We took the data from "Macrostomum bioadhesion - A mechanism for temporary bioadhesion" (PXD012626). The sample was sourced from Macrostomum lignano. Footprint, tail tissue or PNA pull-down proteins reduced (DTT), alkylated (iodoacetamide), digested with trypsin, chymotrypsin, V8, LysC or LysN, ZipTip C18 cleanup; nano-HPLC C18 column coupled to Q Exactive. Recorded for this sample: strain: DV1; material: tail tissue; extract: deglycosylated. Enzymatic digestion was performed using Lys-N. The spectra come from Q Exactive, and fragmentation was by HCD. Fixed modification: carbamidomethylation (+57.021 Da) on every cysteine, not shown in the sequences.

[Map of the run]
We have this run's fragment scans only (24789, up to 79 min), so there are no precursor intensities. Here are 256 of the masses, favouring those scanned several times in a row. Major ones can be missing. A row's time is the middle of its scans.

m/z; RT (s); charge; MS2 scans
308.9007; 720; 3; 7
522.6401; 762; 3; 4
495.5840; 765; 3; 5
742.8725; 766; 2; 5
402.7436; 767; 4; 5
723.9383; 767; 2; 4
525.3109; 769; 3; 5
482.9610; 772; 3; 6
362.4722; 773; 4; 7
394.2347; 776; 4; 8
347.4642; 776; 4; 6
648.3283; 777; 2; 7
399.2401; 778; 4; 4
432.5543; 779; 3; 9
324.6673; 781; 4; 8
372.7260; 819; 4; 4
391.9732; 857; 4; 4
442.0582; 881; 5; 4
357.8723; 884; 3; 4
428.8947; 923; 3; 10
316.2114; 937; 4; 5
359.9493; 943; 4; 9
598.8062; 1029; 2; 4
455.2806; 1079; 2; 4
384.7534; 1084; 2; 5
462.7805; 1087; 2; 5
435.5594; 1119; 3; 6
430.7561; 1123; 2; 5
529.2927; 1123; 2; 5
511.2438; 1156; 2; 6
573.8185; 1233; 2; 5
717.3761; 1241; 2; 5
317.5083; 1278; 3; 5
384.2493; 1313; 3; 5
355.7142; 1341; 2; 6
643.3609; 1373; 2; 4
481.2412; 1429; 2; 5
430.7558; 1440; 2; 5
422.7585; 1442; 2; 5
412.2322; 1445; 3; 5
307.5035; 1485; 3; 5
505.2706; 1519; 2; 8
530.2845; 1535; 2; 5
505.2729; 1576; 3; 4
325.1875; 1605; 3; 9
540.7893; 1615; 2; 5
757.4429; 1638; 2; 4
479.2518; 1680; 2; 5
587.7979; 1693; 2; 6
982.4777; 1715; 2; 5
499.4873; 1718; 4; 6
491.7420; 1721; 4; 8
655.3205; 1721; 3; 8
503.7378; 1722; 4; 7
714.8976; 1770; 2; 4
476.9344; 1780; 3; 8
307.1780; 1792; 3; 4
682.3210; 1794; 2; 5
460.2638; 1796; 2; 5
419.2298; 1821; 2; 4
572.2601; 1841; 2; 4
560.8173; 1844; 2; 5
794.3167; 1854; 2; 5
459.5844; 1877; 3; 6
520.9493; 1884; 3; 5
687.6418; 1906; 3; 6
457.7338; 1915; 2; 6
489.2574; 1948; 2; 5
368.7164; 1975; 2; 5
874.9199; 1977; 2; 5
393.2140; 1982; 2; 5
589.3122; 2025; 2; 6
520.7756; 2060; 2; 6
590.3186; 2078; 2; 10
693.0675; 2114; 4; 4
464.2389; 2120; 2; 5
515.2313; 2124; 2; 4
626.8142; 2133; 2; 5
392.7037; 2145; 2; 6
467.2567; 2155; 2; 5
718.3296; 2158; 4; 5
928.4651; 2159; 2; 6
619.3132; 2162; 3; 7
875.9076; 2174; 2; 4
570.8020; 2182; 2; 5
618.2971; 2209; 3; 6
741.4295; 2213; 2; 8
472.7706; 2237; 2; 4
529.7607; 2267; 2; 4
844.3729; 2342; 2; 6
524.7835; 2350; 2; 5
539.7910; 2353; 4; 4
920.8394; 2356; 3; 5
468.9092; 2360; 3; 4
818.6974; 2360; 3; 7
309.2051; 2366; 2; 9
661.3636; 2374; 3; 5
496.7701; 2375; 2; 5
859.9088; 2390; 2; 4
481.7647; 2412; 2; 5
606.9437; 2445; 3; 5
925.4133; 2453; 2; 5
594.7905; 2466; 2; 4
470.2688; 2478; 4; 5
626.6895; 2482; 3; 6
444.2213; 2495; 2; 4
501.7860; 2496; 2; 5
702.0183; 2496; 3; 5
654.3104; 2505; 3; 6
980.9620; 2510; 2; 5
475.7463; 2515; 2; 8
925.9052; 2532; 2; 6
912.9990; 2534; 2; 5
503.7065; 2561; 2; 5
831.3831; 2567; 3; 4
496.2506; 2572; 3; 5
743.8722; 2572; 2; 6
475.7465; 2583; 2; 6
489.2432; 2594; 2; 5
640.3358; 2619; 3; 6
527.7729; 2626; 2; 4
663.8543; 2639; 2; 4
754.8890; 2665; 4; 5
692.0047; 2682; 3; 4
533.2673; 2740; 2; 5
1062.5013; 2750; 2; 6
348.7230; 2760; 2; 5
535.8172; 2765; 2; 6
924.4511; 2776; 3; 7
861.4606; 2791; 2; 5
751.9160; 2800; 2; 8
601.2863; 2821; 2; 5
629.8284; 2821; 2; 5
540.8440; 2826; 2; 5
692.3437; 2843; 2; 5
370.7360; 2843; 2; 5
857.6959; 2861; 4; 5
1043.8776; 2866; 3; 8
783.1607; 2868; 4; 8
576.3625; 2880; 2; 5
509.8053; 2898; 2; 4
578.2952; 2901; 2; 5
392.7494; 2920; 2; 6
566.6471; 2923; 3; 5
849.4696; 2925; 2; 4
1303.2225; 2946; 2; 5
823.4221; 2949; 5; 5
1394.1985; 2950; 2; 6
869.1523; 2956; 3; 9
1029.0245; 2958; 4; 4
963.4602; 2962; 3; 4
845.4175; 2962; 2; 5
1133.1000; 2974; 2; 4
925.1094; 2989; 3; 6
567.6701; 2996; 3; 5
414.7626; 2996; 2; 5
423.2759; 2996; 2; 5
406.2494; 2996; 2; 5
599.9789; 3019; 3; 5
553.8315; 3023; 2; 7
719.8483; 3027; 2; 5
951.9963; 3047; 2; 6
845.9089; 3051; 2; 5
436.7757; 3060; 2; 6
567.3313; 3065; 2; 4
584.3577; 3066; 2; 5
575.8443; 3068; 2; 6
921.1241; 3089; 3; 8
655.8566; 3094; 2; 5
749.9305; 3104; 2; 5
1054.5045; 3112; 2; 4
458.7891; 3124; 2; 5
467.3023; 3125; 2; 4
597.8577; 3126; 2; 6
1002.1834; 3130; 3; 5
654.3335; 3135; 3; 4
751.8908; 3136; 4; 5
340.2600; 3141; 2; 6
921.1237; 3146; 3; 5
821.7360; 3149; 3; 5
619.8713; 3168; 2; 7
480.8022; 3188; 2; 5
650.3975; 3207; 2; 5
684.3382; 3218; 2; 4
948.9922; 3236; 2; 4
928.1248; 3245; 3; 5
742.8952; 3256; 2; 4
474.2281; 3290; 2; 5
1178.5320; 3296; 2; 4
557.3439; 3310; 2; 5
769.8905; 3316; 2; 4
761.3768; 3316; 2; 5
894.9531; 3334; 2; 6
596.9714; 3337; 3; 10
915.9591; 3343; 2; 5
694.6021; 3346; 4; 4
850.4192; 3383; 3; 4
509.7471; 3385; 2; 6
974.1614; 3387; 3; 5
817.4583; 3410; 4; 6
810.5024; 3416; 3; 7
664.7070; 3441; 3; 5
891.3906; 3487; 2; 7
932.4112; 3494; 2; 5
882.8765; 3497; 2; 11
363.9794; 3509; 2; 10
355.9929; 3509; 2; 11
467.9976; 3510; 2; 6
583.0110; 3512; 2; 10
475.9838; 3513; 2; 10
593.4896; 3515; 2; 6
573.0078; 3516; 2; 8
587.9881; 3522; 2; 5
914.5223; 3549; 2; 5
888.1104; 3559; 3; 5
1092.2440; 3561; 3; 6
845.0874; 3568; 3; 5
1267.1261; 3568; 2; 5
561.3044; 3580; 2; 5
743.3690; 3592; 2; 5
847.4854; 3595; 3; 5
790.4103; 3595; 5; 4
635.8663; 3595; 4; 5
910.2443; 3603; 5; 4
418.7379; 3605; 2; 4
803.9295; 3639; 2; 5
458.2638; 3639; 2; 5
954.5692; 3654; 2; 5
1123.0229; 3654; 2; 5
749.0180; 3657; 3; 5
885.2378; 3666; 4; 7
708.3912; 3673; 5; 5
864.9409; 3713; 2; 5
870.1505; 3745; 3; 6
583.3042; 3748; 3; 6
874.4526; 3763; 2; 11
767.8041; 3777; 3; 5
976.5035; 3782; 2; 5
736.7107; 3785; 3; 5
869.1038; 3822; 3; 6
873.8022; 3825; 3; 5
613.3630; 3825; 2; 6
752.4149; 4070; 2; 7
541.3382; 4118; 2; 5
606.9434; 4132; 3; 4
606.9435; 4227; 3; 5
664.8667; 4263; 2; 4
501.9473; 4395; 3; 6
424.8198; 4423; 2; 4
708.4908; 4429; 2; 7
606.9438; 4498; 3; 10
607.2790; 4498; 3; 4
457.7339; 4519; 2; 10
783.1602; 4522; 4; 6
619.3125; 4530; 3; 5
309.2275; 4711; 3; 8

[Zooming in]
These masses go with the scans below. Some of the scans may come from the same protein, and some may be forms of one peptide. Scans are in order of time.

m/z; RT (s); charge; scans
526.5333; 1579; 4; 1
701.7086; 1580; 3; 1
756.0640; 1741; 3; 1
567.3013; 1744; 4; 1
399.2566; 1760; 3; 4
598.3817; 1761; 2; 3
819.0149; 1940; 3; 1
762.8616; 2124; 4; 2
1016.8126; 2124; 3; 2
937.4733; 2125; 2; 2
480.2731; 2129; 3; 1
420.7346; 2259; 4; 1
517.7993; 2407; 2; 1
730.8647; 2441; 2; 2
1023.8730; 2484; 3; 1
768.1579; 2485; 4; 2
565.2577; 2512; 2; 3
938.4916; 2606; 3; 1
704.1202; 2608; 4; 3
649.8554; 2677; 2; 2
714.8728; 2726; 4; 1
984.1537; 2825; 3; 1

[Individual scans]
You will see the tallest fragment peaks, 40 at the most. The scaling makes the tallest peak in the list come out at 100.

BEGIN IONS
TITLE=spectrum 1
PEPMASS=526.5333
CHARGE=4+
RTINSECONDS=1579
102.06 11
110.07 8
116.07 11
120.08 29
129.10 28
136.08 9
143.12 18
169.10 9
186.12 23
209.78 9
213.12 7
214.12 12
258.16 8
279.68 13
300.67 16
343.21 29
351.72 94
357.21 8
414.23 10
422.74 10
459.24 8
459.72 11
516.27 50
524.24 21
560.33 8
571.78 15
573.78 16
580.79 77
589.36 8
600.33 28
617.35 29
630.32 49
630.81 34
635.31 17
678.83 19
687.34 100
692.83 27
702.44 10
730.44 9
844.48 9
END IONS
Leading candidate: KRFQGINVENTEENRRL
How sure: firm
From: Fructose-bisphosphate aldolase (A0A1I8GQU2)
Annotation: 279.68 -> y4++ | 459.24 -> y7++ | 516.27 -> y8++ | 580.79 -> y9++ | 630.32 -> y10++ | 687.34 -> y11++ | 560.33 -> b4+ | 617.35 -> b5+ | 730.44 -> b6+ | 844.48 -> b7+ | 422.74 -> b7++ | 571.78 -> y9-H2O++ | 678.83 -> y11-NH3++ | 600.33 -> b5-NH3+ | 300.67 -> b5-NH3++ | 357.21 -> b6-NH3++ | 414.23 -> b7-NH3++ | 589.36 -> a5+ | 702.44 -> a6+ | 186.12 -> internal NV-CO | 214.12 -> internal NV | 102.06 -> Imm-E | 120.08 -> Imm-F

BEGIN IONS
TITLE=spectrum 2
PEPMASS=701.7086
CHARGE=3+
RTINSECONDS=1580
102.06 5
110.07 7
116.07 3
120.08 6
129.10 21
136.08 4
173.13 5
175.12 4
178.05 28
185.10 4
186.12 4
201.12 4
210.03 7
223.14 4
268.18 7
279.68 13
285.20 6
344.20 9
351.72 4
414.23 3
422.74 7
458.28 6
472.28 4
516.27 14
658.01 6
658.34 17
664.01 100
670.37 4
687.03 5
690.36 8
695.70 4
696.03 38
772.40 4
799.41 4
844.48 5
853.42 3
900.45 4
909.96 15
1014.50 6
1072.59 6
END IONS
The same neutral mass as scan 1, at another charge and at about the same time. The peaks in common include that scan's b7+, b7++, y4++ and y8++.
Leading candidate: KRFQGINVENTEENRRL
How sure: good
From: Fructose-bisphosphate aldolase (A0A1I8GQU2)
Annotation: 279.68 -> y4++ | 344.20 -> y5++ | 516.27 -> y8++ | 772.40 -> y13++ | 909.96 -> y15++ | 285.20 -> b2+ | 844.48 -> b7+ | 422.74 -> b7++ | 472.28 -> b8++ | 1072.59 -> b9+ | 670.37 -> y5-NH3+ | 799.41 -> y6-NH3+ | 900.45 -> y7-NH3+ | 1014.50 -> y8-NH3+ | 268.18 -> b2-NH3+ | 414.23 -> b7-NH3++ | 695.70 -> precursor-H2O+++ | 696.03 -> precursor-NH3+++ | 102.06 -> Imm-E | 120.08 -> Imm-F

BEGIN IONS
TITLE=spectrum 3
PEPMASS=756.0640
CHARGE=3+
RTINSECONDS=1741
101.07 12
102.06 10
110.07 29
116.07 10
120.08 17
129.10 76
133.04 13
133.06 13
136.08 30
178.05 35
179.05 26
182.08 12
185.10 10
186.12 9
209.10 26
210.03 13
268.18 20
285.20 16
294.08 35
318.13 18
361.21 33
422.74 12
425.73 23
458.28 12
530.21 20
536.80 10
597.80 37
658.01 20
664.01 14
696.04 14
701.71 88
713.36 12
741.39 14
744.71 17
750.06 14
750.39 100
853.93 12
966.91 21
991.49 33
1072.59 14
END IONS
Against scan 1, this peptide measures about 163.07 Da heavier. Shared peaks include scan 1's b7++. Shifted by that mass, divided by the ion's charge: that scan's y4++ to 361.21 (y5++ here), y8++ to 597.80 (y9++ here).
Leading candidate: KRFQGINVENTEENRRLY
How sure: good
From: Fructose-bisphosphate aldolase (A0A1I8GQU2)
Annotation: 182.08 -> y1+ | 361.21 -> y5++ | 425.73 -> y6++ | 597.80 -> y9++ | 853.93 -> y14++ | 991.49 -> y16++ | 713.36 -> y17+++ | 285.20 -> b2+ | 422.74 -> b7++ | 1072.59 -> b9+ | 536.80 -> b9++ | 268.18 -> b2-NH3+ | 750.06 -> precursor-H2O+++ | 750.39 -> precursor-NH3+++ | 101.07 -> Imm-Q | 102.06 -> Imm-E | 120.08 -> Imm-F | 136.08 -> Imm-Y

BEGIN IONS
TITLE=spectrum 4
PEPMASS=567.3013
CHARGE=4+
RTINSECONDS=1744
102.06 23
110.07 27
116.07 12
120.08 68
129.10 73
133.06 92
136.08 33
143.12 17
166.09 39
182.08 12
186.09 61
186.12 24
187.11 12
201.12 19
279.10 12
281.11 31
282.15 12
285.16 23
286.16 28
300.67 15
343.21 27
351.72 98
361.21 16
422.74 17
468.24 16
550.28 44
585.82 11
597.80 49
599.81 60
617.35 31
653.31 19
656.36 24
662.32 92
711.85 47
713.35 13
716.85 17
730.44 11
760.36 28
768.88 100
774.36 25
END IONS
The same neutral mass as scan 3, in a different charge state and at about the same time. Recurring here: scan 3's b7++, y1+, y5++ and y9++.
Leading candidate: KRFQGINVENTEENRRLY
How sure: good
From: Fructose-bisphosphate aldolase (A0A1I8GQU2)
Annotation: 182.08 -> y1+ | 361.21 -> y5++ | 597.80 -> y9++ | 662.32 -> y10++ | 711.85 -> y11++ | 768.88 -> y12++ | 617.35 -> b5+ | 730.44 -> b6+ | 422.74 -> b7++ | 653.31 -> y10-H2O++ | 760.36 -> y12-NH3++ | 300.67 -> b5-NH3++ | 285.16 -> internal GIN | 102.06 -> Imm-E | 120.08 -> Imm-F | 136.08 -> Imm-Y

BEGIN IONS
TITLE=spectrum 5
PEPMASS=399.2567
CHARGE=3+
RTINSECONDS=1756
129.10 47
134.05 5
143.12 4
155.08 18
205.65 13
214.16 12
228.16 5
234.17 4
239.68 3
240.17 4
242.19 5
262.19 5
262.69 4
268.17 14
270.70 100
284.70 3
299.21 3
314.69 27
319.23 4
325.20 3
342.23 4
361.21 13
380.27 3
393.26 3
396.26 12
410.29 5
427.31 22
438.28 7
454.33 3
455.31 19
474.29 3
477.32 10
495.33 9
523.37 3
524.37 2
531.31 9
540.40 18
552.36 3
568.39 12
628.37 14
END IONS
Leading candidate: KRGIIPGIKVD
How sure: firm
From: Fructose-bisphosphate aldolase (A0A1I8GQU2)
Annotation: 134.05 -> y1+ | 361.21 -> y3+ | 474.29 -> y4+ | 531.31 -> y5+ | 628.37 -> y6+ | 314.69 -> y6++ | 342.23 -> b3+ | 455.31 -> b4+ | 228.16 -> b4++ | 568.39 -> b5+ | 284.70 -> b5++ | 325.20 -> b3-NH3+ | 438.28 -> b4-NH3+ | 427.31 -> a4+ | 540.40 -> a5+ | 268.17 -> internal IPG | 299.21 -> internal GIK | 396.26 -> internal PGIK | 495.33 -> internal PGIKV

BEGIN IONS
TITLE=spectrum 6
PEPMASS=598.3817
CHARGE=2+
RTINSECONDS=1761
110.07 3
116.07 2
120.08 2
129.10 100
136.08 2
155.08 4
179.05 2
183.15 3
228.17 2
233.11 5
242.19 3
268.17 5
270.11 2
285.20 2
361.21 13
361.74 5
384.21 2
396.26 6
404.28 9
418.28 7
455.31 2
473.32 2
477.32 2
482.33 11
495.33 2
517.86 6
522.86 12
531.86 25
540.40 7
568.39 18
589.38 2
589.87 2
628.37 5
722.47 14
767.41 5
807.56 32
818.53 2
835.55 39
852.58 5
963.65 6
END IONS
Same neutral mass as scan 5, in a different charge state and at about the same time. The peaks in common include scan 5's b4+, b5+, y3+ and y6+.
Leading candidate: KRGIIPGIKVD
How sure: firm
From: Fructose-bisphosphate aldolase (A0A1I8GQU2)
Annotation: 233.11 -> y2+ | 361.21 -> y3+ | 628.37 -> y6+ | 285.20 -> b2+ | 455.31 -> b4+ | 568.39 -> b5+ | 722.47 -> b7+ | 361.74 -> b7++ | 835.55 -> b8+ | 418.28 -> b8++ | 963.65 -> b9+ | 482.33 -> b9++ | 531.86 -> b10++ | 818.53 -> b8-NH3+ | 473.32 -> b9-H2O++ | 522.86 -> b10-H2O++ | 540.40 -> a5+ | 807.56 -> a8+ | 589.38 -> precursor-H2O++ | 155.08 -> internal PG | 228.17 -> internal KV | 242.19 -> internal IK | 268.17 -> internal IPG | 396.26 -> internal PGIK | 495.33 -> internal PGIKV | 589.87 -> precursor-H2O++ isotope

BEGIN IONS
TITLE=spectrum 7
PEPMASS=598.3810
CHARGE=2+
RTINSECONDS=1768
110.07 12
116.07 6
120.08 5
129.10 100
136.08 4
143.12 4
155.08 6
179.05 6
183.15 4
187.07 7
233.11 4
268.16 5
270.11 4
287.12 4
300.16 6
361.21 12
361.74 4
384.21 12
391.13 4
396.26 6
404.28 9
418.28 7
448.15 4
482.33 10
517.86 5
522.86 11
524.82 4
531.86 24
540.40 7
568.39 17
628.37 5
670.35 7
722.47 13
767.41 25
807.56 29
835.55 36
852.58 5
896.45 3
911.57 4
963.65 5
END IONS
The same neutral mass as scan 5, in a different charge state and at about the same time. The peaks in common include scan 5's b5+, y3+ and y6+.
Leading candidate: KRGIIPGIKVD
How sure: firm
From: Fructose-bisphosphate aldolase (A0A1I8GQU2)
Annotation: 233.11 -> y2+ | 361.21 -> y3+ | 628.37 -> y6+ | 568.39 -> b5+ | 722.47 -> b7+ | 361.74 -> b7++ | 835.55 -> b8+ | 418.28 -> b8++ | 963.65 -> b9+ | 482.33 -> b9++ | 531.86 -> b10++ | 522.86 -> b10-H2O++ | 540.40 -> a5+ | 807.56 -> a8+ | 268.16 -> internal IPG | 396.26 -> internal PGIK

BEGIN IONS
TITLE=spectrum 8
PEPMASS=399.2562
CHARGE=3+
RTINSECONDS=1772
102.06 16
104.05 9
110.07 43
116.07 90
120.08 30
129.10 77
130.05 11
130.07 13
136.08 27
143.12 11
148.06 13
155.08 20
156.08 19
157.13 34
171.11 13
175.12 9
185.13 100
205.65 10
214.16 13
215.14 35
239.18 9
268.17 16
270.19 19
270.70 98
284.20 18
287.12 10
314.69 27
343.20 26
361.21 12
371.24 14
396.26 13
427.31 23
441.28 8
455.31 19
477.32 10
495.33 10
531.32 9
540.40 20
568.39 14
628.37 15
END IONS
Same neutral mass as scan 7, in a different charge state and at about the same time. The peaks in common include scan 7's b5+, y3+ and y6+.
Leading candidate: KRGIIPGIKVD
How sure: good
From: Fructose-bisphosphate aldolase (A0A1I8GQU2)
Annotation: 361.21 -> y3+ | 531.32 -> y5+ | 628.37 -> y6+ | 314.69 -> y6++ | 455.31 -> b4+ | 568.39 -> b5+ | 343.20 -> y3-H2O+ | 427.31 -> a4+ | 540.40 -> a5+

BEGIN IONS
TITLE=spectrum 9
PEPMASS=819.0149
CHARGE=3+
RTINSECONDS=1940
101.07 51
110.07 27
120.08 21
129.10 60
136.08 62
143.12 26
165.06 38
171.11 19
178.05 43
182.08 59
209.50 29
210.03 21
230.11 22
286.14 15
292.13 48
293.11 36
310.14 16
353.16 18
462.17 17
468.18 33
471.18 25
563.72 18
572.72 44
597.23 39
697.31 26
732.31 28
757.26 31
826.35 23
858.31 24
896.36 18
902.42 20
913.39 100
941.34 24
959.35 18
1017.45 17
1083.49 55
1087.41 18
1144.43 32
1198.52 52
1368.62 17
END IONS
Leading candidate: AGSHDECTTQGLDGLSERCAQY
How sure: firm
From: Fructose-bisphosphate aldolase (A0A1I8GQU2)
Annotation: 182.08 -> y1+ | 310.14 -> y2+ | 697.31 -> y5+ | 826.35 -> y6+ | 913.39 -> y7+ | 1083.49 -> y9+ | 1198.52 -> y10+ | 1368.62 -> y12+ | 353.16 -> b4+ | 468.18 -> b5+ | 597.23 -> b6+ | 757.26 -> b7+ | 858.31 -> b8+ | 959.35 -> b9+ | 1087.41 -> b10+ | 1144.43 -> b11+ | 572.72 -> b11++ | 292.13 -> y2-H2O+ | 293.11 -> y2-NH3+ | 896.36 -> y7-NH3+ | 941.34 -> b9-H2O+ | 471.18 -> b9-H2O++ | 563.72 -> b11-H2O++ | 101.07 -> a2+ | 143.12 -> internal GL-CO | 171.11 -> internal GL | 230.11 -> internal TQ | 286.14 -> internal GLD | 110.07 -> Imm-H | 136.08 -> Imm-Y

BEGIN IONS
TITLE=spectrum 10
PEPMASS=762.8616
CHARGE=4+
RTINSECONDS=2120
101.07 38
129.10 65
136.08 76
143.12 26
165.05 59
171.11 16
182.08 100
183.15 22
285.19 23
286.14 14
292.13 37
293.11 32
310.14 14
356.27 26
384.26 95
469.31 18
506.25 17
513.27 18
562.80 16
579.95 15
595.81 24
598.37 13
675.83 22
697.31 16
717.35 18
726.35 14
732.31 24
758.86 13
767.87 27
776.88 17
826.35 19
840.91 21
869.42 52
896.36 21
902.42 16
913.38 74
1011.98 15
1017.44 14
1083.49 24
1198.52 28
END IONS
Against scan 9, the neutral mass is about 593.39 Da heavier. The peaks in common include that scan's y1+, y2+, y5+, y6+, y7+, y9+ and y10+. Moved by the same mass, divided by the ion's charge: that scan's b11++ to 869.42 (b17++ here).
Leading candidate: KGVVPLAGSHDECTTQGLDGLSERCAQY
How sure: firm
From: Fructose-bisphosphate aldolase (A0A1I8GQU2)
Annotation: 182.08 -> y1+ | 310.14 -> y2+ | 697.31 -> y5+ | 826.35 -> y6+ | 913.38 -> y7+ | 1083.49 -> y9+ | 1198.52 -> y10+ | 285.19 -> b3+ | 384.26 -> b4+ | 595.81 -> b12++ | 675.83 -> b13++ | 726.35 -> b14++ | 776.88 -> b15++ | 840.91 -> b16++ | 869.42 -> b17++ | 579.95 -> b17+++ | 1011.98 -> b20++ | 292.13 -> y2-H2O+ | 293.11 -> y2-NH3+ | 896.36 -> y7-NH3+ | 717.35 -> b14-H2O++ | 767.87 -> b15-H2O++ | 356.27 -> a4+ | 143.12 -> internal GL-CO | 171.11 -> internal GL | 286.14 -> internal GLD | 101.07 -> Imm-Q | 136.08 -> Imm-Y

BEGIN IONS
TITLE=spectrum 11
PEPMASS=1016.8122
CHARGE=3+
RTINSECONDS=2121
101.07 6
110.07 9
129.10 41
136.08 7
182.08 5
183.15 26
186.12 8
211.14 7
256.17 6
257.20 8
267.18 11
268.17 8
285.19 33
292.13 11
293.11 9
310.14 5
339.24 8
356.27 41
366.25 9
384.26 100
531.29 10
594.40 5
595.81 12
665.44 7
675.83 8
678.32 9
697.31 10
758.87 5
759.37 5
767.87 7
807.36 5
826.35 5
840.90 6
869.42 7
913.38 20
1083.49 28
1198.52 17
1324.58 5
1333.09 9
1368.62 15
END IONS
The same neutral mass as scan 10, in a different charge state and at about the same time. The peaks in common include that scan's b17++, y1+, y2+, y5+, y6+, y7+, y9+ and y10+.
Leading candidate: KGVVPLAGSHDECTTQGLDGLSERCAQY
How sure: firm
From: Fructose-bisphosphate aldolase (A0A1I8GQU2)
Annotation: 182.08 -> y1+ | 310.14 -> y2+ | 697.31 -> y5+ | 826.35 -> y6+ | 913.38 -> y7+ | 1083.49 -> y9+ | 1198.52 -> y10+ | 1368.62 -> y12+ | 1333.09 -> y24++ | 186.12 -> b2+ | 285.19 -> b3+ | 384.26 -> b4+ | 594.40 -> b6+ | 665.44 -> b7+ | 531.29 -> b11++ | 595.81 -> b12++ | 675.83 -> b13++ | 840.90 -> b16++ | 869.42 -> b17++ | 292.13 -> y2-H2O+ | 293.11 -> y2-NH3+ | 1324.58 -> y24-NH3++ | 267.18 -> b3-H2O+ | 268.17 -> b3-NH3+ | 366.25 -> b4-H2O+ | 767.87 -> b15-H2O++ | 257.20 -> a3+ | 356.27 -> a4+ | 183.15 -> internal PL-CO | 211.14 -> internal PL | 256.17 -> internal GVV | 101.07 -> Imm-Q | 110.07 -> Imm-H | 136.08 -> Imm-Y

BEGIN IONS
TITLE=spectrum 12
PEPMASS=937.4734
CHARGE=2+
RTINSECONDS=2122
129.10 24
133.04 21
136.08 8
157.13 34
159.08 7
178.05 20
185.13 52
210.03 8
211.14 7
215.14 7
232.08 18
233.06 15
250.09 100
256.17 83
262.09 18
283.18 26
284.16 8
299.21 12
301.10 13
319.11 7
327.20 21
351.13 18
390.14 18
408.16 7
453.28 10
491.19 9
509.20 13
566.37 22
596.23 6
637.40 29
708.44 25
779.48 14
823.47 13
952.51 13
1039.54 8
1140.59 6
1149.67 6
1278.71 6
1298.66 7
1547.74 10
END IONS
Leading candidate: AIAAPGKGILAADESTGTCA
How sure: firm
From: Fructose-bisphosphate aldolase (A0A1I8GQU2)
Annotation: 250.09 -> y2+ | 351.13 -> y3+ | 408.16 -> y4+ | 509.20 -> y5+ | 596.23 -> y6+ | 1547.74 -> y16+ | 185.13 -> b2+ | 256.17 -> b3+ | 327.20 -> b4+ | 779.48 -> b9+ | 1149.67 -> b13+ | 1278.71 -> b14+ | 232.08 -> y2-H2O+ | 390.14 -> y4-H2O+ | 491.19 -> y5-H2O+ | 157.13 -> a2+ | 299.21 -> a4+ | 159.08 -> internal TG | 262.09 -> internal TC | 283.18 -> internal PGK | 301.10 -> internal GTC-H2O | 319.11 -> internal GTC | 453.28 -> internal PGKGI | 566.37 -> internal PGKGIL | 133.04 -> Imm-C(cam)

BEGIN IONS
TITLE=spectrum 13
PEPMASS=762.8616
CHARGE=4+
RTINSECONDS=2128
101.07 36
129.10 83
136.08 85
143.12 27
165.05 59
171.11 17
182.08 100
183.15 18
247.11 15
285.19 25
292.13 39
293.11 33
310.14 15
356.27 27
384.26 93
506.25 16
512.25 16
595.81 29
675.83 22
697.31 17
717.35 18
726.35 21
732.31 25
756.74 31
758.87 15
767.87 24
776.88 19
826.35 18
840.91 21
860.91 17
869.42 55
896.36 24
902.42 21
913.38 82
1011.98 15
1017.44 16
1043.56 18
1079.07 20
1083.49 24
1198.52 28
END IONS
Same precursor as scan 10 and at about the same time. Shared peaks include scan 10's b20++, y1+, y2+, y5+, y6+, y7+, y9+ and y10+.
Leading candidate: KGVVPLAGSHDECTTQGLDGLSERCAQY
How sure: firm
From: Fructose-bisphosphate aldolase (A0A1I8GQU2)
Annotation: 182.08 -> y1+ | 310.14 -> y2+ | 697.31 -> y5+ | 826.35 -> y6+ | 913.38 -> y7+ | 1083.49 -> y9+ | 1198.52 -> y10+ | 285.19 -> b3+ | 384.26 -> b4+ | 595.81 -> b12++ | 675.83 -> b13++ | 726.35 -> b14++ | 776.88 -> b15++ | 840.91 -> b16++ | 869.42 -> b17++ | 1011.98 -> b20++ | 292.13 -> y2-H2O+ | 293.11 -> y2-NH3+ | 896.36 -> y7-NH3+ | 1043.56 -> b11-H2O+ | 717.35 -> b14-H2O++ | 767.87 -> b15-H2O++ | 860.91 -> b17-NH3++ | 356.27 -> a4+ | 143.12 -> internal GL-CO | 171.11 -> internal GL | 101.07 -> Imm-Q | 136.08 -> Imm-Y

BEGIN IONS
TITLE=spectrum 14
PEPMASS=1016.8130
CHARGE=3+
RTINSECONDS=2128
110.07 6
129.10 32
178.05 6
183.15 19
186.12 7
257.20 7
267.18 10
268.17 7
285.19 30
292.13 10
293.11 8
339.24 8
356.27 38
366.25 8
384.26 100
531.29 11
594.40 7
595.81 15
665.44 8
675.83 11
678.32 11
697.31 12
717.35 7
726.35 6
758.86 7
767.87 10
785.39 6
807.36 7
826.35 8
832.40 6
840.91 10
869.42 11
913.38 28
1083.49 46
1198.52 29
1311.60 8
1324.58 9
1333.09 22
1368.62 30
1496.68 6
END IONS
Same neutral mass as scan 10, in a different charge state and at about the same time. Recurring here: that scan's b14++, b16++, b17++, y5+, y6+, y7+, y9+ and y10+.
Leading candidate: KGVVPLAGSHDECTTQGLDGLSERCAQY
How sure: firm
From: Fructose-bisphosphate aldolase (A0A1I8GQU2)
Annotation: 697.31 -> y5+ | 826.35 -> y6+ | 913.38 -> y7+ | 1083.49 -> y9+ | 1198.52 -> y10+ | 1311.60 -> y11+ | 1368.62 -> y12+ | 1496.68 -> y13+ | 1333.09 -> y24++ | 186.12 -> b2+ | 285.19 -> b3+ | 384.26 -> b4+ | 594.40 -> b6+ | 665.44 -> b7+ | 531.29 -> b11++ | 595.81 -> b12++ | 675.83 -> b13++ | 726.35 -> b14++ | 840.91 -> b16++ | 869.42 -> b17++ | 292.13 -> y2-H2O+ | 293.11 -> y2-NH3+ | 1324.58 -> y24-NH3++ | 267.18 -> b3-H2O+ | 268.17 -> b3-NH3+ | 366.25 -> b4-H2O+ | 717.35 -> b14-H2O++ | 767.87 -> b15-H2O++ | 257.20 -> a3+ | 356.27 -> a4+ | 110.07 -> Imm-H

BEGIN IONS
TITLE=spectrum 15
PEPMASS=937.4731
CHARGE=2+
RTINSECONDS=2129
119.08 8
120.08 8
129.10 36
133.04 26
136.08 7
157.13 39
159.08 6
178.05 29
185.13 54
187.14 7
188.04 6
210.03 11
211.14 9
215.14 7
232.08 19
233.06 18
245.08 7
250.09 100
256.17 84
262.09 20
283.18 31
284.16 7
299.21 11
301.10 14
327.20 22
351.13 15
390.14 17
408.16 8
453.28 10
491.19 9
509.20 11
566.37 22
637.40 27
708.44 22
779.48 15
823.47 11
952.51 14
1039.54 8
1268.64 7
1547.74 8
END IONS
Same precursor as scan 12 and at about the same time. Shared peaks include scan 12's b3+, b4+, b9+, y2+, y3+, y4+, y5+ and y16+.
Leading candidate: AIAAPGKGILAADESTGTCA
How sure: good
From: Fructose-bisphosphate aldolase (A0A1I8GQU2)
Annotation: 250.09 -> y2+ | 351.13 -> y3+ | 408.16 -> y4+ | 509.20 -> y5+ | 1547.74 -> y16+ | 185.13 -> b2+ | 256.17 -> b3+ | 327.20 -> b4+ | 779.48 -> b9+ | 232.08 -> y2-H2O+ | 390.14 -> y4-H2O+ | 491.19 -> y5-H2O+ | 157.13 -> a2+ | 299.21 -> a4+ | 159.08 -> internal TG | 245.08 -> internal DE | 262.09 -> internal TC | 283.18 -> internal PGK | 453.28 -> internal PGKGI | 566.37 -> internal PGKGIL | 133.04 -> Imm-C(cam)

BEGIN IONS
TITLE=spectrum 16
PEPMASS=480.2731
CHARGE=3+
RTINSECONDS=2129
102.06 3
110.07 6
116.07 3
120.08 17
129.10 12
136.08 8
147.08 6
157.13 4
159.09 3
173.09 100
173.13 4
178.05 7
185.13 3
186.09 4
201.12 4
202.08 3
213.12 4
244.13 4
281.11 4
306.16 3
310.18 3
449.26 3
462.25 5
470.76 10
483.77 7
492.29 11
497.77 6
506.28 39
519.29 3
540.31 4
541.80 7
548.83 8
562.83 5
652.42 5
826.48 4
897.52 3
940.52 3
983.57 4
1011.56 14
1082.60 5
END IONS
Leading candidate: KELRDIANAIAAPG
How sure: good
From: Fructose-bisphosphate aldolase (A0A1I8GQU2)
Annotation: 173.09 -> y2+ | 244.13 -> y3+ | 826.48 -> b7+ | 940.52 -> b8+ | 470.76 -> b8++ | 1011.56 -> b9+ | 506.28 -> b9++ | 562.83 -> b10++ | 462.25 -> b8-NH3++ | 497.77 -> b9-NH3++ | 983.57 -> a9+ | 157.13 -> internal IA-CO | 185.13 -> internal IA | 186.09 -> internal AN | 102.06 -> Imm-E

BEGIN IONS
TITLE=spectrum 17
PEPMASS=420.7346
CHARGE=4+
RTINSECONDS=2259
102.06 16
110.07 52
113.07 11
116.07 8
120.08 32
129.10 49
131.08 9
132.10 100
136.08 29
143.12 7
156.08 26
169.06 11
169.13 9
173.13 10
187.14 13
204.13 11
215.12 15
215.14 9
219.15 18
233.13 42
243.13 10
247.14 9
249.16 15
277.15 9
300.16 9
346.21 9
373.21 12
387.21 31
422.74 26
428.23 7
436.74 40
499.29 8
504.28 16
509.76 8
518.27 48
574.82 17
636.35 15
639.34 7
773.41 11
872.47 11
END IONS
Leading candidate: KALADHHVYLEGTLL
How sure: firm
From: Fructose-bisphosphate aldolase (A0A1I8GQU2)
Annotation: 132.10 -> y1+ | 499.29 -> b5+ | 636.35 -> b6+ | 773.41 -> b7+ | 387.21 -> b7++ | 872.47 -> b8+ | 436.74 -> b8++ | 518.27 -> b9++ | 574.82 -> b10++ | 639.34 -> b11++ | 428.23 -> b8-NH3++ | 509.76 -> b9-NH3++ | 187.14 -> internal TL-CO | 215.14 -> internal TL | 243.13 -> internal LE | 249.16 -> internal YL-CO | 277.15 -> internal YL | 300.16 -> internal LAD | 102.06 -> Imm-E | 110.07 -> Imm-H | 136.08 -> Imm-Y

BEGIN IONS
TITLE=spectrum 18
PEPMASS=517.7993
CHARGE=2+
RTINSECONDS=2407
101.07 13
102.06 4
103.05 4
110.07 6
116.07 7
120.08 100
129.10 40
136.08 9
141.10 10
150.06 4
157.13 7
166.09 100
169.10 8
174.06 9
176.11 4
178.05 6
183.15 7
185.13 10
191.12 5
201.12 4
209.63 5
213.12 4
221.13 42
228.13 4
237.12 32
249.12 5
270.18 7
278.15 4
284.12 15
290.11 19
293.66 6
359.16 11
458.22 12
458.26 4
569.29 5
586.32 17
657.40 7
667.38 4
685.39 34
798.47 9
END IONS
Leading candidate: KVTEQVLAF
How sure: firm
From: Fructose-bisphosphate aldolase (A0A1I8GQU2)
Annotation: 166.09 -> y1+ | 237.12 -> y2+ | 458.26 -> b4+ | 586.32 -> b5+ | 293.66 -> b5++ | 685.39 -> b6+ | 798.47 -> b7+ | 569.29 -> b5-NH3+ | 667.38 -> b6-H2O+ | 657.40 -> a6+ | 157.13 -> internal LA-CO | 185.13 -> internal LA | 201.12 -> internal VT | 228.13 -> internal QV | 359.16 -> internal TEQ | 458.22 -> internal VTEQ | 101.07 -> Imm-Q | 102.06 -> Imm-E | 120.08 -> Imm-F

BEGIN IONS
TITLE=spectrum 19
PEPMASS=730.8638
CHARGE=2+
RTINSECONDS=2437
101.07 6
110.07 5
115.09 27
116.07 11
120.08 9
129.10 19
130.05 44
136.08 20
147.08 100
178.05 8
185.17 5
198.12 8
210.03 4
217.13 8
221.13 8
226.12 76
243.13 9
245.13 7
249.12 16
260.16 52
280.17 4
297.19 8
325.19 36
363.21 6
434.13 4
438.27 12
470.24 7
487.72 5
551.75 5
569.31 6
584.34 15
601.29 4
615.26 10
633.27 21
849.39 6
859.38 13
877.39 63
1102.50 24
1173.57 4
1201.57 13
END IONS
Leading candidate: KADCGTPFPQVLQ
How sure: firm
From: Fructose-bisphosphate aldolase (A0A1I8GQU2)
Annotation: 147.08 -> y1+ | 260.16 -> y2+ | 584.34 -> y5+ | 633.27 -> b6+ | 877.39 -> b8+ | 487.72 -> b9++ | 1102.50 -> b10+ | 551.75 -> b10++ | 1201.57 -> b11+ | 601.29 -> b11++ | 130.05 -> y1-NH3+ | 243.13 -> y2-NH3+ | 615.26 -> b6-H2O+ | 859.38 -> b8-H2O+ | 849.39 -> a8+ | 1173.57 -> a11+ | 198.12 -> internal PQ-CO | 217.13 -> internal PF-CO | 226.12 -> internal PQ | 245.13 -> internal PF | 325.19 -> internal PQV | 434.13 -> internal DCGT | 438.27 -> internal PQVL | 470.24 -> internal PFPQ | 569.31 -> internal PFPQV | 101.07 -> Imm-Q | 120.08 -> Imm-F

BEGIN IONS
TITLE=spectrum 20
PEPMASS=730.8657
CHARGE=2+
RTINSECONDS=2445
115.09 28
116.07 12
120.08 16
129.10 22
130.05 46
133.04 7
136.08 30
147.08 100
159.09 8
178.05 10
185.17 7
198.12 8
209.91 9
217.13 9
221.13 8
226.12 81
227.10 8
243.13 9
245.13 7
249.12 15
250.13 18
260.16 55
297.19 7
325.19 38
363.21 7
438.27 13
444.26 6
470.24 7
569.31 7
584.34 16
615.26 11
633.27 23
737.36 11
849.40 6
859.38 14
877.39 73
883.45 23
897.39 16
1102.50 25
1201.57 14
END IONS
The same precursor as scan 19 and at about the same time. Recurring here: scan 19's b6+, b8+, b10+, b11+, y1+, y2+ and y5+.
Leading candidate: KADCGTPFPQVLQ
How sure: good
From: Fructose-bisphosphate aldolase (A0A1I8GQU2)
Annotation: 147.08 -> y1+ | 260.16 -> y2+ | 584.34 -> y5+ | 633.27 -> b6+ | 877.39 -> b8+ | 1102.50 -> b10+ | 1201.57 -> b11+ | 130.05 -> y1-NH3+ | 243.13 -> y2-NH3+ | 615.26 -> b6-H2O+ | 859.38 -> b8-H2O+ | 849.40 -> a8+ | 198.12 -> internal PQ-CO | 217.13 -> internal PF-CO | 226.12 -> internal PQ | 245.13 -> internal PF | 325.19 -> internal PQV | 438.27 -> internal PQVL | 470.24 -> internal PFPQ | 569.31 -> internal PFPQV | 120.08 -> Imm-F | 133.04 -> Imm-C(cam)

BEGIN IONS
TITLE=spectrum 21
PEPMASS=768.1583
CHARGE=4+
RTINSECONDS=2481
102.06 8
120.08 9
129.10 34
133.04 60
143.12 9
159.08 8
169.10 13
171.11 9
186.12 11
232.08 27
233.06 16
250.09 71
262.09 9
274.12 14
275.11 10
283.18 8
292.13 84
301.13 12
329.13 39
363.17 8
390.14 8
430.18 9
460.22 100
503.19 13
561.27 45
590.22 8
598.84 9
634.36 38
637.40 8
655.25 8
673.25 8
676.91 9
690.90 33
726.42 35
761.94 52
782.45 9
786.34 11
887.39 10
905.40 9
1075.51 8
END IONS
Leading candidate: KQKELRDIANAIAAPGKGILAADESTGTCA
How sure: tentative
From: Fructose-bisphosphate aldolase (A0A1I8GQU2), if the peptide is right
Annotation: 250.09 -> y2+ | 598.84 -> b10++ | 634.36 -> b11++ | 690.90 -> b12++ | 726.42 -> b13++ | 761.94 -> b14++ | 782.45 -> b23+++ | 232.08 -> y2-H2O+ | 390.14 -> y4-H2O+ | 283.18 -> internal PGK | 102.06 -> Imm-E | 133.04 -> Imm-C(cam)

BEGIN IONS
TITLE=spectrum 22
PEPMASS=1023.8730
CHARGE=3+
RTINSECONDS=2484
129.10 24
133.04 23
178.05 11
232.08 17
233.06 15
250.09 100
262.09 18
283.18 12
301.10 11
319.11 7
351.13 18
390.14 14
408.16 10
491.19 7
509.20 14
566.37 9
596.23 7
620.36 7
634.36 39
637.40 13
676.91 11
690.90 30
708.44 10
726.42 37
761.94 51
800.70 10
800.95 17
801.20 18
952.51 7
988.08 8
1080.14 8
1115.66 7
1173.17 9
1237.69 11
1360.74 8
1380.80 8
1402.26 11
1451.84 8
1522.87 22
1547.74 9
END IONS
Compared with scan 12, the neutral mass is about 1195.66 Da heavier. Recurring here: scan 12's y2+, y3+, y4+, y5+, y6+ and y16+. Moved by the same mass: scan 12's b2+ to 1380.80 (b12+ here), b3+ to 1451.84 (b13+ here), b4+ to 1522.87 (b14+ here).
Leading candidate: KQKELRDIANAIAAPGKGILAADESTGTCA
How sure: good
From: Fructose-bisphosphate aldolase (A0A1I8GQU2)
Annotation: 250.09 -> y2+ | 351.13 -> y3+ | 408.16 -> y4+ | 509.20 -> y5+ | 596.23 -> y6+ | 1547.74 -> y16+ | 634.36 -> b11++ | 1380.80 -> b12+ | 690.90 -> b12++ | 1451.84 -> b13+ | 726.42 -> b13++ | 1522.87 -> b14+ | 761.94 -> b14++ | 988.08 -> b19++ | 1080.14 -> b21++ | 1115.66 -> b22++ | 1173.17 -> b23++ | 1237.69 -> b24++ | 232.08 -> y2-H2O+ | 390.14 -> y4-H2O+ | 491.19 -> y5-H2O+ | 1402.26 -> b28-NH3++ | 262.09 -> internal TC | 283.18 -> internal PGK | 301.10 -> internal GTC-H2O | 319.11 -> internal GTC | 566.37 -> internal PGKGIL | 133.04 -> Imm-C(cam)

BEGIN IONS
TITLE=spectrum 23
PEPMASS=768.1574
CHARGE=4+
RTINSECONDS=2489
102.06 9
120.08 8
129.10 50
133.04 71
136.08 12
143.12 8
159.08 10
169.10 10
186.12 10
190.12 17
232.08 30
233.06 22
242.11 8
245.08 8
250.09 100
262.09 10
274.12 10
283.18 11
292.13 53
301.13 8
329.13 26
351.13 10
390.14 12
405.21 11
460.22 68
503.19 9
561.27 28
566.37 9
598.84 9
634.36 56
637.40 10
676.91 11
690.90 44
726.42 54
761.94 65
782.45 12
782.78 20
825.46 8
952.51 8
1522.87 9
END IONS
The same neutral mass as scan 22, in a different charge state and at about the same time. Shared peaks include scan 22's b11++, b12++, b13++, b14+, b14++, y2+ and y3+.
Leading candidate: KQKELRDIANAIAAPGKGILAADESTGTCA
How sure: good
From: Fructose-bisphosphate aldolase (A0A1I8GQU2)
Annotation: 250.09 -> y2+ | 351.13 -> y3+ | 598.84 -> b10++ | 634.36 -> b11++ | 690.90 -> b12++ | 726.42 -> b13++ | 1522.87 -> b14+ | 761.94 -> b14++ | 782.45 -> b23+++ | 825.46 -> b24+++ | 232.08 -> y2-H2O+ | 390.14 -> y4-H2O+ | 159.08 -> internal TG | 169.10 -> internal AP | 186.12 -> internal GK | 245.08 -> internal DE | 262.09 -> internal TC | 283.18 -> internal PGK | 566.37 -> internal PGKGIL | 102.06 -> Imm-E | 133.04 -> Imm-C(cam) | 782.78 -> b23+++ isotope

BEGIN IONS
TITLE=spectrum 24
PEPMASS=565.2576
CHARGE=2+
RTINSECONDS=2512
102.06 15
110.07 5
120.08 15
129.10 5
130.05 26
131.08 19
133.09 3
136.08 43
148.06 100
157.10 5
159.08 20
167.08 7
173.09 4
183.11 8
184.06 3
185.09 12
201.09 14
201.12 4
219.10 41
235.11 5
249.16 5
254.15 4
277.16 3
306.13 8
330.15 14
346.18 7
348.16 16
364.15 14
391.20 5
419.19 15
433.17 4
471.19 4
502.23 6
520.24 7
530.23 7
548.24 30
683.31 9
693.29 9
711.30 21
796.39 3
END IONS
Leading candidate: PSYAEYLSAE
How sure: firm
From: Fructose-bisphosphate aldolase (A0A1I8GQU2)
Annotation: 148.06 -> y1+ | 219.10 -> y2+ | 306.13 -> y3+ | 185.09 -> b2+ | 348.16 -> b3+ | 419.19 -> b4+ | 548.24 -> b5+ | 711.30 -> b6+ | 130.05 -> y1-H2O+ | 201.09 -> y2-H2O+ | 167.08 -> b2-H2O+ | 330.15 -> b3-H2O+ | 530.23 -> b5-H2O+ | 693.29 -> b6-H2O+ | 157.10 -> a2+ | 391.20 -> a4+ | 520.24 -> a5+ | 683.31 -> a6+ | 131.08 -> internal SA-CO | 159.08 -> internal SA | 183.11 -> internal LS-H2O | 201.12 -> internal LS | 235.11 -> internal YA | 249.16 -> internal YL-CO | 277.16 -> internal YL | 364.15 -> internal YAE | 102.06 -> Imm-E | 136.08 -> Imm-Y

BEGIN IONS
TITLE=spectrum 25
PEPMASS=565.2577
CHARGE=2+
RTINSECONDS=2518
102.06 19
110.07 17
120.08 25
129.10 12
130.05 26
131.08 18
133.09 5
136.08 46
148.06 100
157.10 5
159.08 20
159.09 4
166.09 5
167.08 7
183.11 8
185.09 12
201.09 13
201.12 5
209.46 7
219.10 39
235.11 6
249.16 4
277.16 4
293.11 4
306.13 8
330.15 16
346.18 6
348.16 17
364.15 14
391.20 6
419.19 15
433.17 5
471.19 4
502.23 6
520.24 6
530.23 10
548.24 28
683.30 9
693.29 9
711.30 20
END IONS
Same precursor as scan 24 and at about the same time. Shared peaks include that scan's b2+, b3+, b4+, b5+, b6+, y1+, y2+ and y3+.
Leading candidate: PSYAEYLSAE
How sure: firm
From: Fructose-bisphosphate aldolase (A0A1I8GQU2)
Annotation: 148.06 -> y1+ | 219.10 -> y2+ | 306.13 -> y3+ | 185.09 -> b2+ | 348.16 -> b3+ | 419.19 -> b4+ | 548.24 -> b5+ | 711.30 -> b6+ | 130.05 -> y1-H2O+ | 201.09 -> y2-H2O+ | 167.08 -> b2-H2O+ | 330.15 -> b3-H2O+ | 530.23 -> b5-H2O+ | 693.29 -> b6-H2O+ | 157.10 -> a2+ | 391.20 -> a4+ | 520.24 -> a5+ | 683.30 -> a6+ | 131.08 -> internal SA-CO | 159.08 -> internal SA | 183.11 -> internal LS-H2O | 201.12 -> internal LS | 235.11 -> internal YA | 249.16 -> internal YL-CO | 277.16 -> internal YL | 293.11 -> internal EY | 364.15 -> internal YAE | 102.06 -> Imm-E | 136.08 -> Imm-Y

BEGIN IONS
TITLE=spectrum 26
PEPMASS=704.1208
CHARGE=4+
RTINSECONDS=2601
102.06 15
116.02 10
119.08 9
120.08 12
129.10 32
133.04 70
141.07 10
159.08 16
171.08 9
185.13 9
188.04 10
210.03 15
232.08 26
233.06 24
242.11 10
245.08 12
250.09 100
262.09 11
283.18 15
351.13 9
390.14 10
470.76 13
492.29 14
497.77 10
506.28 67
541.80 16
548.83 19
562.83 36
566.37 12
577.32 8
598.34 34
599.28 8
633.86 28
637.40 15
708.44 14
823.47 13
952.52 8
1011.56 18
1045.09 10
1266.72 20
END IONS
Relative to scan 22, the neutral mass is about 256.14 Da lighter. The peaks in common include scan 22's y2+ and y3+. Shifted by that mass, divided by the ion's charge: that scan's b11++ to 506.28 (b9++ here), b12++ to 562.83 (b10++ here), b13++ to 598.34 (b11++ here), b14+ to 1266.72 (b12+ here), b14++ to 633.86 (b12++ here).
Leading candidate: KELRDIANAIAAPGKGILAADESTGTCA
How sure: good
From: Fructose-bisphosphate aldolase (A0A1I8GQU2)
Annotation: 250.09 -> y2+ | 351.13 -> y3+ | 470.76 -> b8++ | 1011.56 -> b9+ | 506.28 -> b9++ | 562.83 -> b10++ | 598.34 -> b11++ | 1266.72 -> b12+ | 633.86 -> b12++ | 1045.09 -> b21++ | 232.08 -> y2-H2O+ | 390.14 -> y4-H2O+ | 497.77 -> b9-NH3++ | 141.07 -> internal TG-H2O | 159.08 -> internal TG | 185.13 -> internal IA | 245.08 -> internal DE | 262.09 -> internal TC | 283.18 -> internal PGK | 566.37 -> internal PGKGIL | 102.06 -> Imm-E | 133.04 -> Imm-C(cam)

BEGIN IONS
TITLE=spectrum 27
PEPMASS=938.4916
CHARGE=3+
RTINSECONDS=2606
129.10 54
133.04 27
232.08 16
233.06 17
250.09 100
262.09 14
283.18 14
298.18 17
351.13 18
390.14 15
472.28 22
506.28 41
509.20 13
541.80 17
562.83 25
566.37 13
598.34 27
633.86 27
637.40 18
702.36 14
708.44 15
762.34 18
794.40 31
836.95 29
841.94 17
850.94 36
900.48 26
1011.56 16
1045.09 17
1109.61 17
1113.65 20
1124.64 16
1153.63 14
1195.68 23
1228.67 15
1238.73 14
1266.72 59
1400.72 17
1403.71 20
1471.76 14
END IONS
Same neutral mass as scan 26, in a different charge state and at about the same time. Shared peaks include scan 26's b9++, b10++, b11++, b12+, b12++, b21++, y2+ and y3+.
Leading candidate: KELRDIANAIAAPGKGILAADESTGTCA
How sure: good
From: Fructose-bisphosphate aldolase (A0A1I8GQU2)
Annotation: 250.09 -> y2+ | 351.13 -> y3+ | 509.20 -> y5+ | 1011.56 -> b9+ | 506.28 -> b9++ | 1124.64 -> b10+ | 562.83 -> b10++ | 1195.68 -> b11+ | 598.34 -> b11++ | 1266.72 -> b12+ | 633.86 -> b12++ | 1045.09 -> b21++ | 1109.61 -> b22++ | 232.08 -> y2-H2O+ | 390.14 -> y4-H2O+ | 1238.73 -> a12+ | 262.09 -> internal TC | 283.18 -> internal PGK | 566.37 -> internal PGKGIL | 133.04 -> Imm-C(cam)

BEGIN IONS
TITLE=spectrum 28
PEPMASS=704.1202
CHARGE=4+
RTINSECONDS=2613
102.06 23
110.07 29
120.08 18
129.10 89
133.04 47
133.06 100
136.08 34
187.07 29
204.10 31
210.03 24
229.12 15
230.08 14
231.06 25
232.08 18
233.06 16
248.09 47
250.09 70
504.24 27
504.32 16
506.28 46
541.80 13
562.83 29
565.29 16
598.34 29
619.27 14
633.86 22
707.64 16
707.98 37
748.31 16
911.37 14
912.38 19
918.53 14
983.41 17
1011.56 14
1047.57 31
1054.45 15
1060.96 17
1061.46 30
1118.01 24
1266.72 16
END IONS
Same neutral mass as scan 27, at another charge and at about the same time. Shared peaks include that scan's b9+, b9++, b10++, b11++, b12+, b12++ and y2+.
Leading candidate: KELRDIANAIAAPGKGILAADESTGTCA
How sure: tentative
From: Fructose-bisphosphate aldolase (A0A1I8GQU2), if the peptide is right
Annotation: 250.09 -> y2+ | 1011.56 -> b9+ | 506.28 -> b9++ | 562.83 -> b10++ | 598.34 -> b11++ | 1266.72 -> b12+ | 633.86 -> b12++ | 232.08 -> y2-H2O+ | 102.06 -> Imm-E | 133.04 -> Imm-C(cam)

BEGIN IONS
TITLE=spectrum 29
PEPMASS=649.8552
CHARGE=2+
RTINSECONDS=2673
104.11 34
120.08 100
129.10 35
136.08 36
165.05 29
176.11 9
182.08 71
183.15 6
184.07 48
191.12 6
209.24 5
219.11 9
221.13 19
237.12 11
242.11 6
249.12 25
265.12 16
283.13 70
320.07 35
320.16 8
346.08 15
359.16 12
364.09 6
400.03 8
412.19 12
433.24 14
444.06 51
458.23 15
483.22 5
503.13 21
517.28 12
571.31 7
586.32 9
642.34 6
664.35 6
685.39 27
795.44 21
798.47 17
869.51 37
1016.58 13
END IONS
Relative to scan 18, the neutral mass is about 264.11 Da heavier. Shared peaks include that scan's b5+, b6+ and b7+.
Leading candidate: KVTEQVLAFTY
How sure: firm
From: Fructose-bisphosphate aldolase (A0A1I8GQU2)
Annotation: 182.08 -> y1+ | 283.13 -> y2+ | 586.32 -> b5+ | 685.39 -> b6+ | 798.47 -> b7+ | 869.51 -> b8+ | 1016.58 -> b9+ | 265.12 -> y2-H2O+ | 412.19 -> y3-H2O+ | 483.22 -> y4-H2O+ | 191.12 -> internal AF-CO | 219.11 -> internal AF | 221.13 -> internal FT-CO | 249.12 -> internal FT | 320.16 -> internal AFT | 359.16 -> internal TEQ | 433.24 -> internal LAFT | 458.23 -> internal VTEQ | 120.08 -> Imm-F | 136.08 -> Imm-Y

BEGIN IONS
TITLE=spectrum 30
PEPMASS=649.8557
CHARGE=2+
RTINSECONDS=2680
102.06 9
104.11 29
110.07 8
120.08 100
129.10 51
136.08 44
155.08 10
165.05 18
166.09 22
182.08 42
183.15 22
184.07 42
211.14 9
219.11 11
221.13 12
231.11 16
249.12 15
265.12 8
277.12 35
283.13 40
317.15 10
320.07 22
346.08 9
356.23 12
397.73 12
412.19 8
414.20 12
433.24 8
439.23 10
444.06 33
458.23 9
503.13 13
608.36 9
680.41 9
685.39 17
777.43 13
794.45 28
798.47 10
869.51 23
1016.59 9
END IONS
The same precursor as scan 29 and at about the same time. The peaks in common include that scan's b6+, b7+, b8+, y1+ and y2+.
Leading candidate: KVTEQVLAFTY
How sure: firm
From: Fructose-bisphosphate aldolase (A0A1I8GQU2)
Annotation: 182.08 -> y1+ | 283.13 -> y2+ | 685.39 -> b6+ | 798.47 -> b7+ | 869.51 -> b8+ | 265.12 -> y2-H2O+ | 412.19 -> y3-H2O+ | 211.14 -> b2-NH3+ | 433.24 -> internal LAFT | 458.23 -> internal VTEQ | 102.06 -> Imm-E | 120.08 -> Imm-F | 136.08 -> Imm-Y

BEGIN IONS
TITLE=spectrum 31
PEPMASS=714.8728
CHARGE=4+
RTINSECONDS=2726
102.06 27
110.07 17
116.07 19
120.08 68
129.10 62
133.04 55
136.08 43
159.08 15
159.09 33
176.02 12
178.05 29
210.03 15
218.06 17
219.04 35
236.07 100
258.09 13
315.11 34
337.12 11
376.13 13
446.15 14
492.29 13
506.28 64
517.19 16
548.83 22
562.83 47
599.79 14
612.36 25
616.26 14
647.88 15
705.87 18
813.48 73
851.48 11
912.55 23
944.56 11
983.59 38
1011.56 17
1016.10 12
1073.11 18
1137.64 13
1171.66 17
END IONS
Leading candidate: KELRDIANAIVAPGRGILAADESTGTCG with an M+1 precursor
How sure: good
From: a variant or close relative of Fructose-bisphosphate aldolase (A0A1I8GQU2)
Annotation: 236.07 -> y2+ | 337.12 -> y3+ | 1011.56 -> b9+ | 506.28 -> b9++ | 562.83 -> b10++ | 612.36 -> b11++ | 647.88 -> b12++ | 944.56 -> b18++ | 1073.11 -> b21++ | 1137.64 -> b22++ | 218.06 -> y2-H2O+ | 376.13 -> y4-H2O+ | 102.06 -> Imm-E | 133.04 -> Imm-C(cam)

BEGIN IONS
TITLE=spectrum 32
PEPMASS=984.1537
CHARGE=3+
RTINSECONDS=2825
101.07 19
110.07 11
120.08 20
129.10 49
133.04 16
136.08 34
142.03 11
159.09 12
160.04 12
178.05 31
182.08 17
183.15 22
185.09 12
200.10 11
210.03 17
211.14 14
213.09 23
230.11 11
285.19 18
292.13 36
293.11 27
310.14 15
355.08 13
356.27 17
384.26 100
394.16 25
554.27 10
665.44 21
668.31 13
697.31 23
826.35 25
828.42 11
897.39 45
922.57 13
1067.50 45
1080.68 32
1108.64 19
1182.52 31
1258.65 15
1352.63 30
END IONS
Leading candidate: KGVVPLAGSLGECTTQGLDGLAERCAQY
How sure: firm
From: a variant or close relative of Fructose-bisphosphate aldolase (A0A1I8GQU2)
Annotation: 182.08 -> y1+ | 310.14 -> y2+ | 697.31 -> y5+ | 826.35 -> y6+ | 897.39 -> y7+ | 1067.50 -> y9+ | 1182.52 -> y10+ | 1352.63 -> y12+ | 285.19 -> b3+ | 384.26 -> b4+ | 665.44 -> b7+ | 922.57 -> b10+ | 1108.64 -> b12+ | 828.42 -> b17++ | 292.13 -> y2-H2O+ | 293.11 -> y2-NH3+ | 668.31 -> y12-NH3++ | 356.27 -> a4+ | 183.15 -> internal PL-CO | 200.10 -> internal AQ | 211.14 -> internal PL | 230.11 -> internal TQ | 101.07 -> Imm-Q | 133.04 -> Imm-C(cam) | 136.08 -> Imm-Y

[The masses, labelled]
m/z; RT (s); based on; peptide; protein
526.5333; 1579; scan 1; KRFQGINVENTEENRRL; Fructose-bisphosphate aldolase (A0A1I8GQU2)
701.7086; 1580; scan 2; KRFQGINVENTEENRRL; Fructose-bisphosphate aldolase (A0A1I8GQU2)
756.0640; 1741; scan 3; KRFQGINVENTEENRRLY; Fructose-bisphosphate aldolase (A0A1I8GQU2)
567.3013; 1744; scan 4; KRFQGINVENTEENRRLY; Fructose-bisphosphate aldolase (A0A1I8GQU2)
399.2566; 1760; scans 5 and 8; KRGIIPGIKVD; Fructose-bisphosphate aldolase (A0A1I8GQU2)
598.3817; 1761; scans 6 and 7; KRGIIPGIKVD; Fructose-bisphosphate aldolase (A0A1I8GQU2)
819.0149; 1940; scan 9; AGSHDECTTQGLDGLSERCAQY; Fructose-bisphosphate aldolase (A0A1I8GQU2)
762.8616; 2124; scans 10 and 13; KGVVPLAGSHDECTTQGLDGLSERCAQY; Fructose-bisphosphate aldolase (A0A1I8GQU2)
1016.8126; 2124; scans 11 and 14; KGVVPLAGSHDECTTQGLDGLSERCAQY; Fructose-bisphosphate aldolase (A0A1I8GQU2)
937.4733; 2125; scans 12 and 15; AIAAPGKGILAADESTGTCA; Fructose-bisphosphate aldolase (A0A1I8GQU2)
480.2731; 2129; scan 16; KELRDIANAIAAPG; Fructose-bisphosphate aldolase (A0A1I8GQU2)
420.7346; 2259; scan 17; KALADHHVYLEGTLL; Fructose-bisphosphate aldolase (A0A1I8GQU2)
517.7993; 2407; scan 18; KVTEQVLAF; Fructose-bisphosphate aldolase (A0A1I8GQU2)
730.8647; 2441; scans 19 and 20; KADCGTPFPQVLQ; Fructose-bisphosphate aldolase (A0A1I8GQU2)
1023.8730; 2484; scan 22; KQKELRDIANAIAAPGKGILAADESTGTCA; Fructose-bisphosphate aldolase (A0A1I8GQU2)
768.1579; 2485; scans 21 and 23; KQKELRDIANAIAAPGKGILAADESTGTCA; Fructose-bisphosphate aldolase (A0A1I8GQU2)
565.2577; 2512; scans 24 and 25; PSYAEYLSAE; Fructose-bisphosphate aldolase (A0A1I8GQU2)
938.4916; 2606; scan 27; KELRDIANAIAAPGKGILAADESTGTCA; Fructose-bisphosphate aldolase (A0A1I8GQU2)
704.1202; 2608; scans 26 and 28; KELRDIANAIAAPGKGILAADESTGTCA; Fructose-bisphosphate aldolase (A0A1I8GQU2)
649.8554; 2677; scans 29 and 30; KVTEQVLAFTY; Fructose-bisphosphate aldolase (A0A1I8GQU2)
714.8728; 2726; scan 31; KELRDIANAIVAPGRGILAADESTGTCG with an M+1 precursor; a variant or close relative of Fructose-bisphosphate aldolase (A0A1I8GQU2)
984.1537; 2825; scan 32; KGVVPLAGSLGECTTQGLDGLAERCAQY; a variant or close relative of Fructose-bisphosphate aldolase (A0A1I8GQU2)

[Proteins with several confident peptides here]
- Scans 1, 2, 3, 4, 5, 6, 7, 8, 9, 10, 11, 12, 13, 14, 15, 16, 17, 18, 19, 20, 22, 23, 24, 25, 26, 27, 29, 30, 31 and 32: 16 peptides of Fructose-bisphosphate aldolase (A0A1I8GQU2) or of its close relatives. Scans 21 and 28 may belong here too.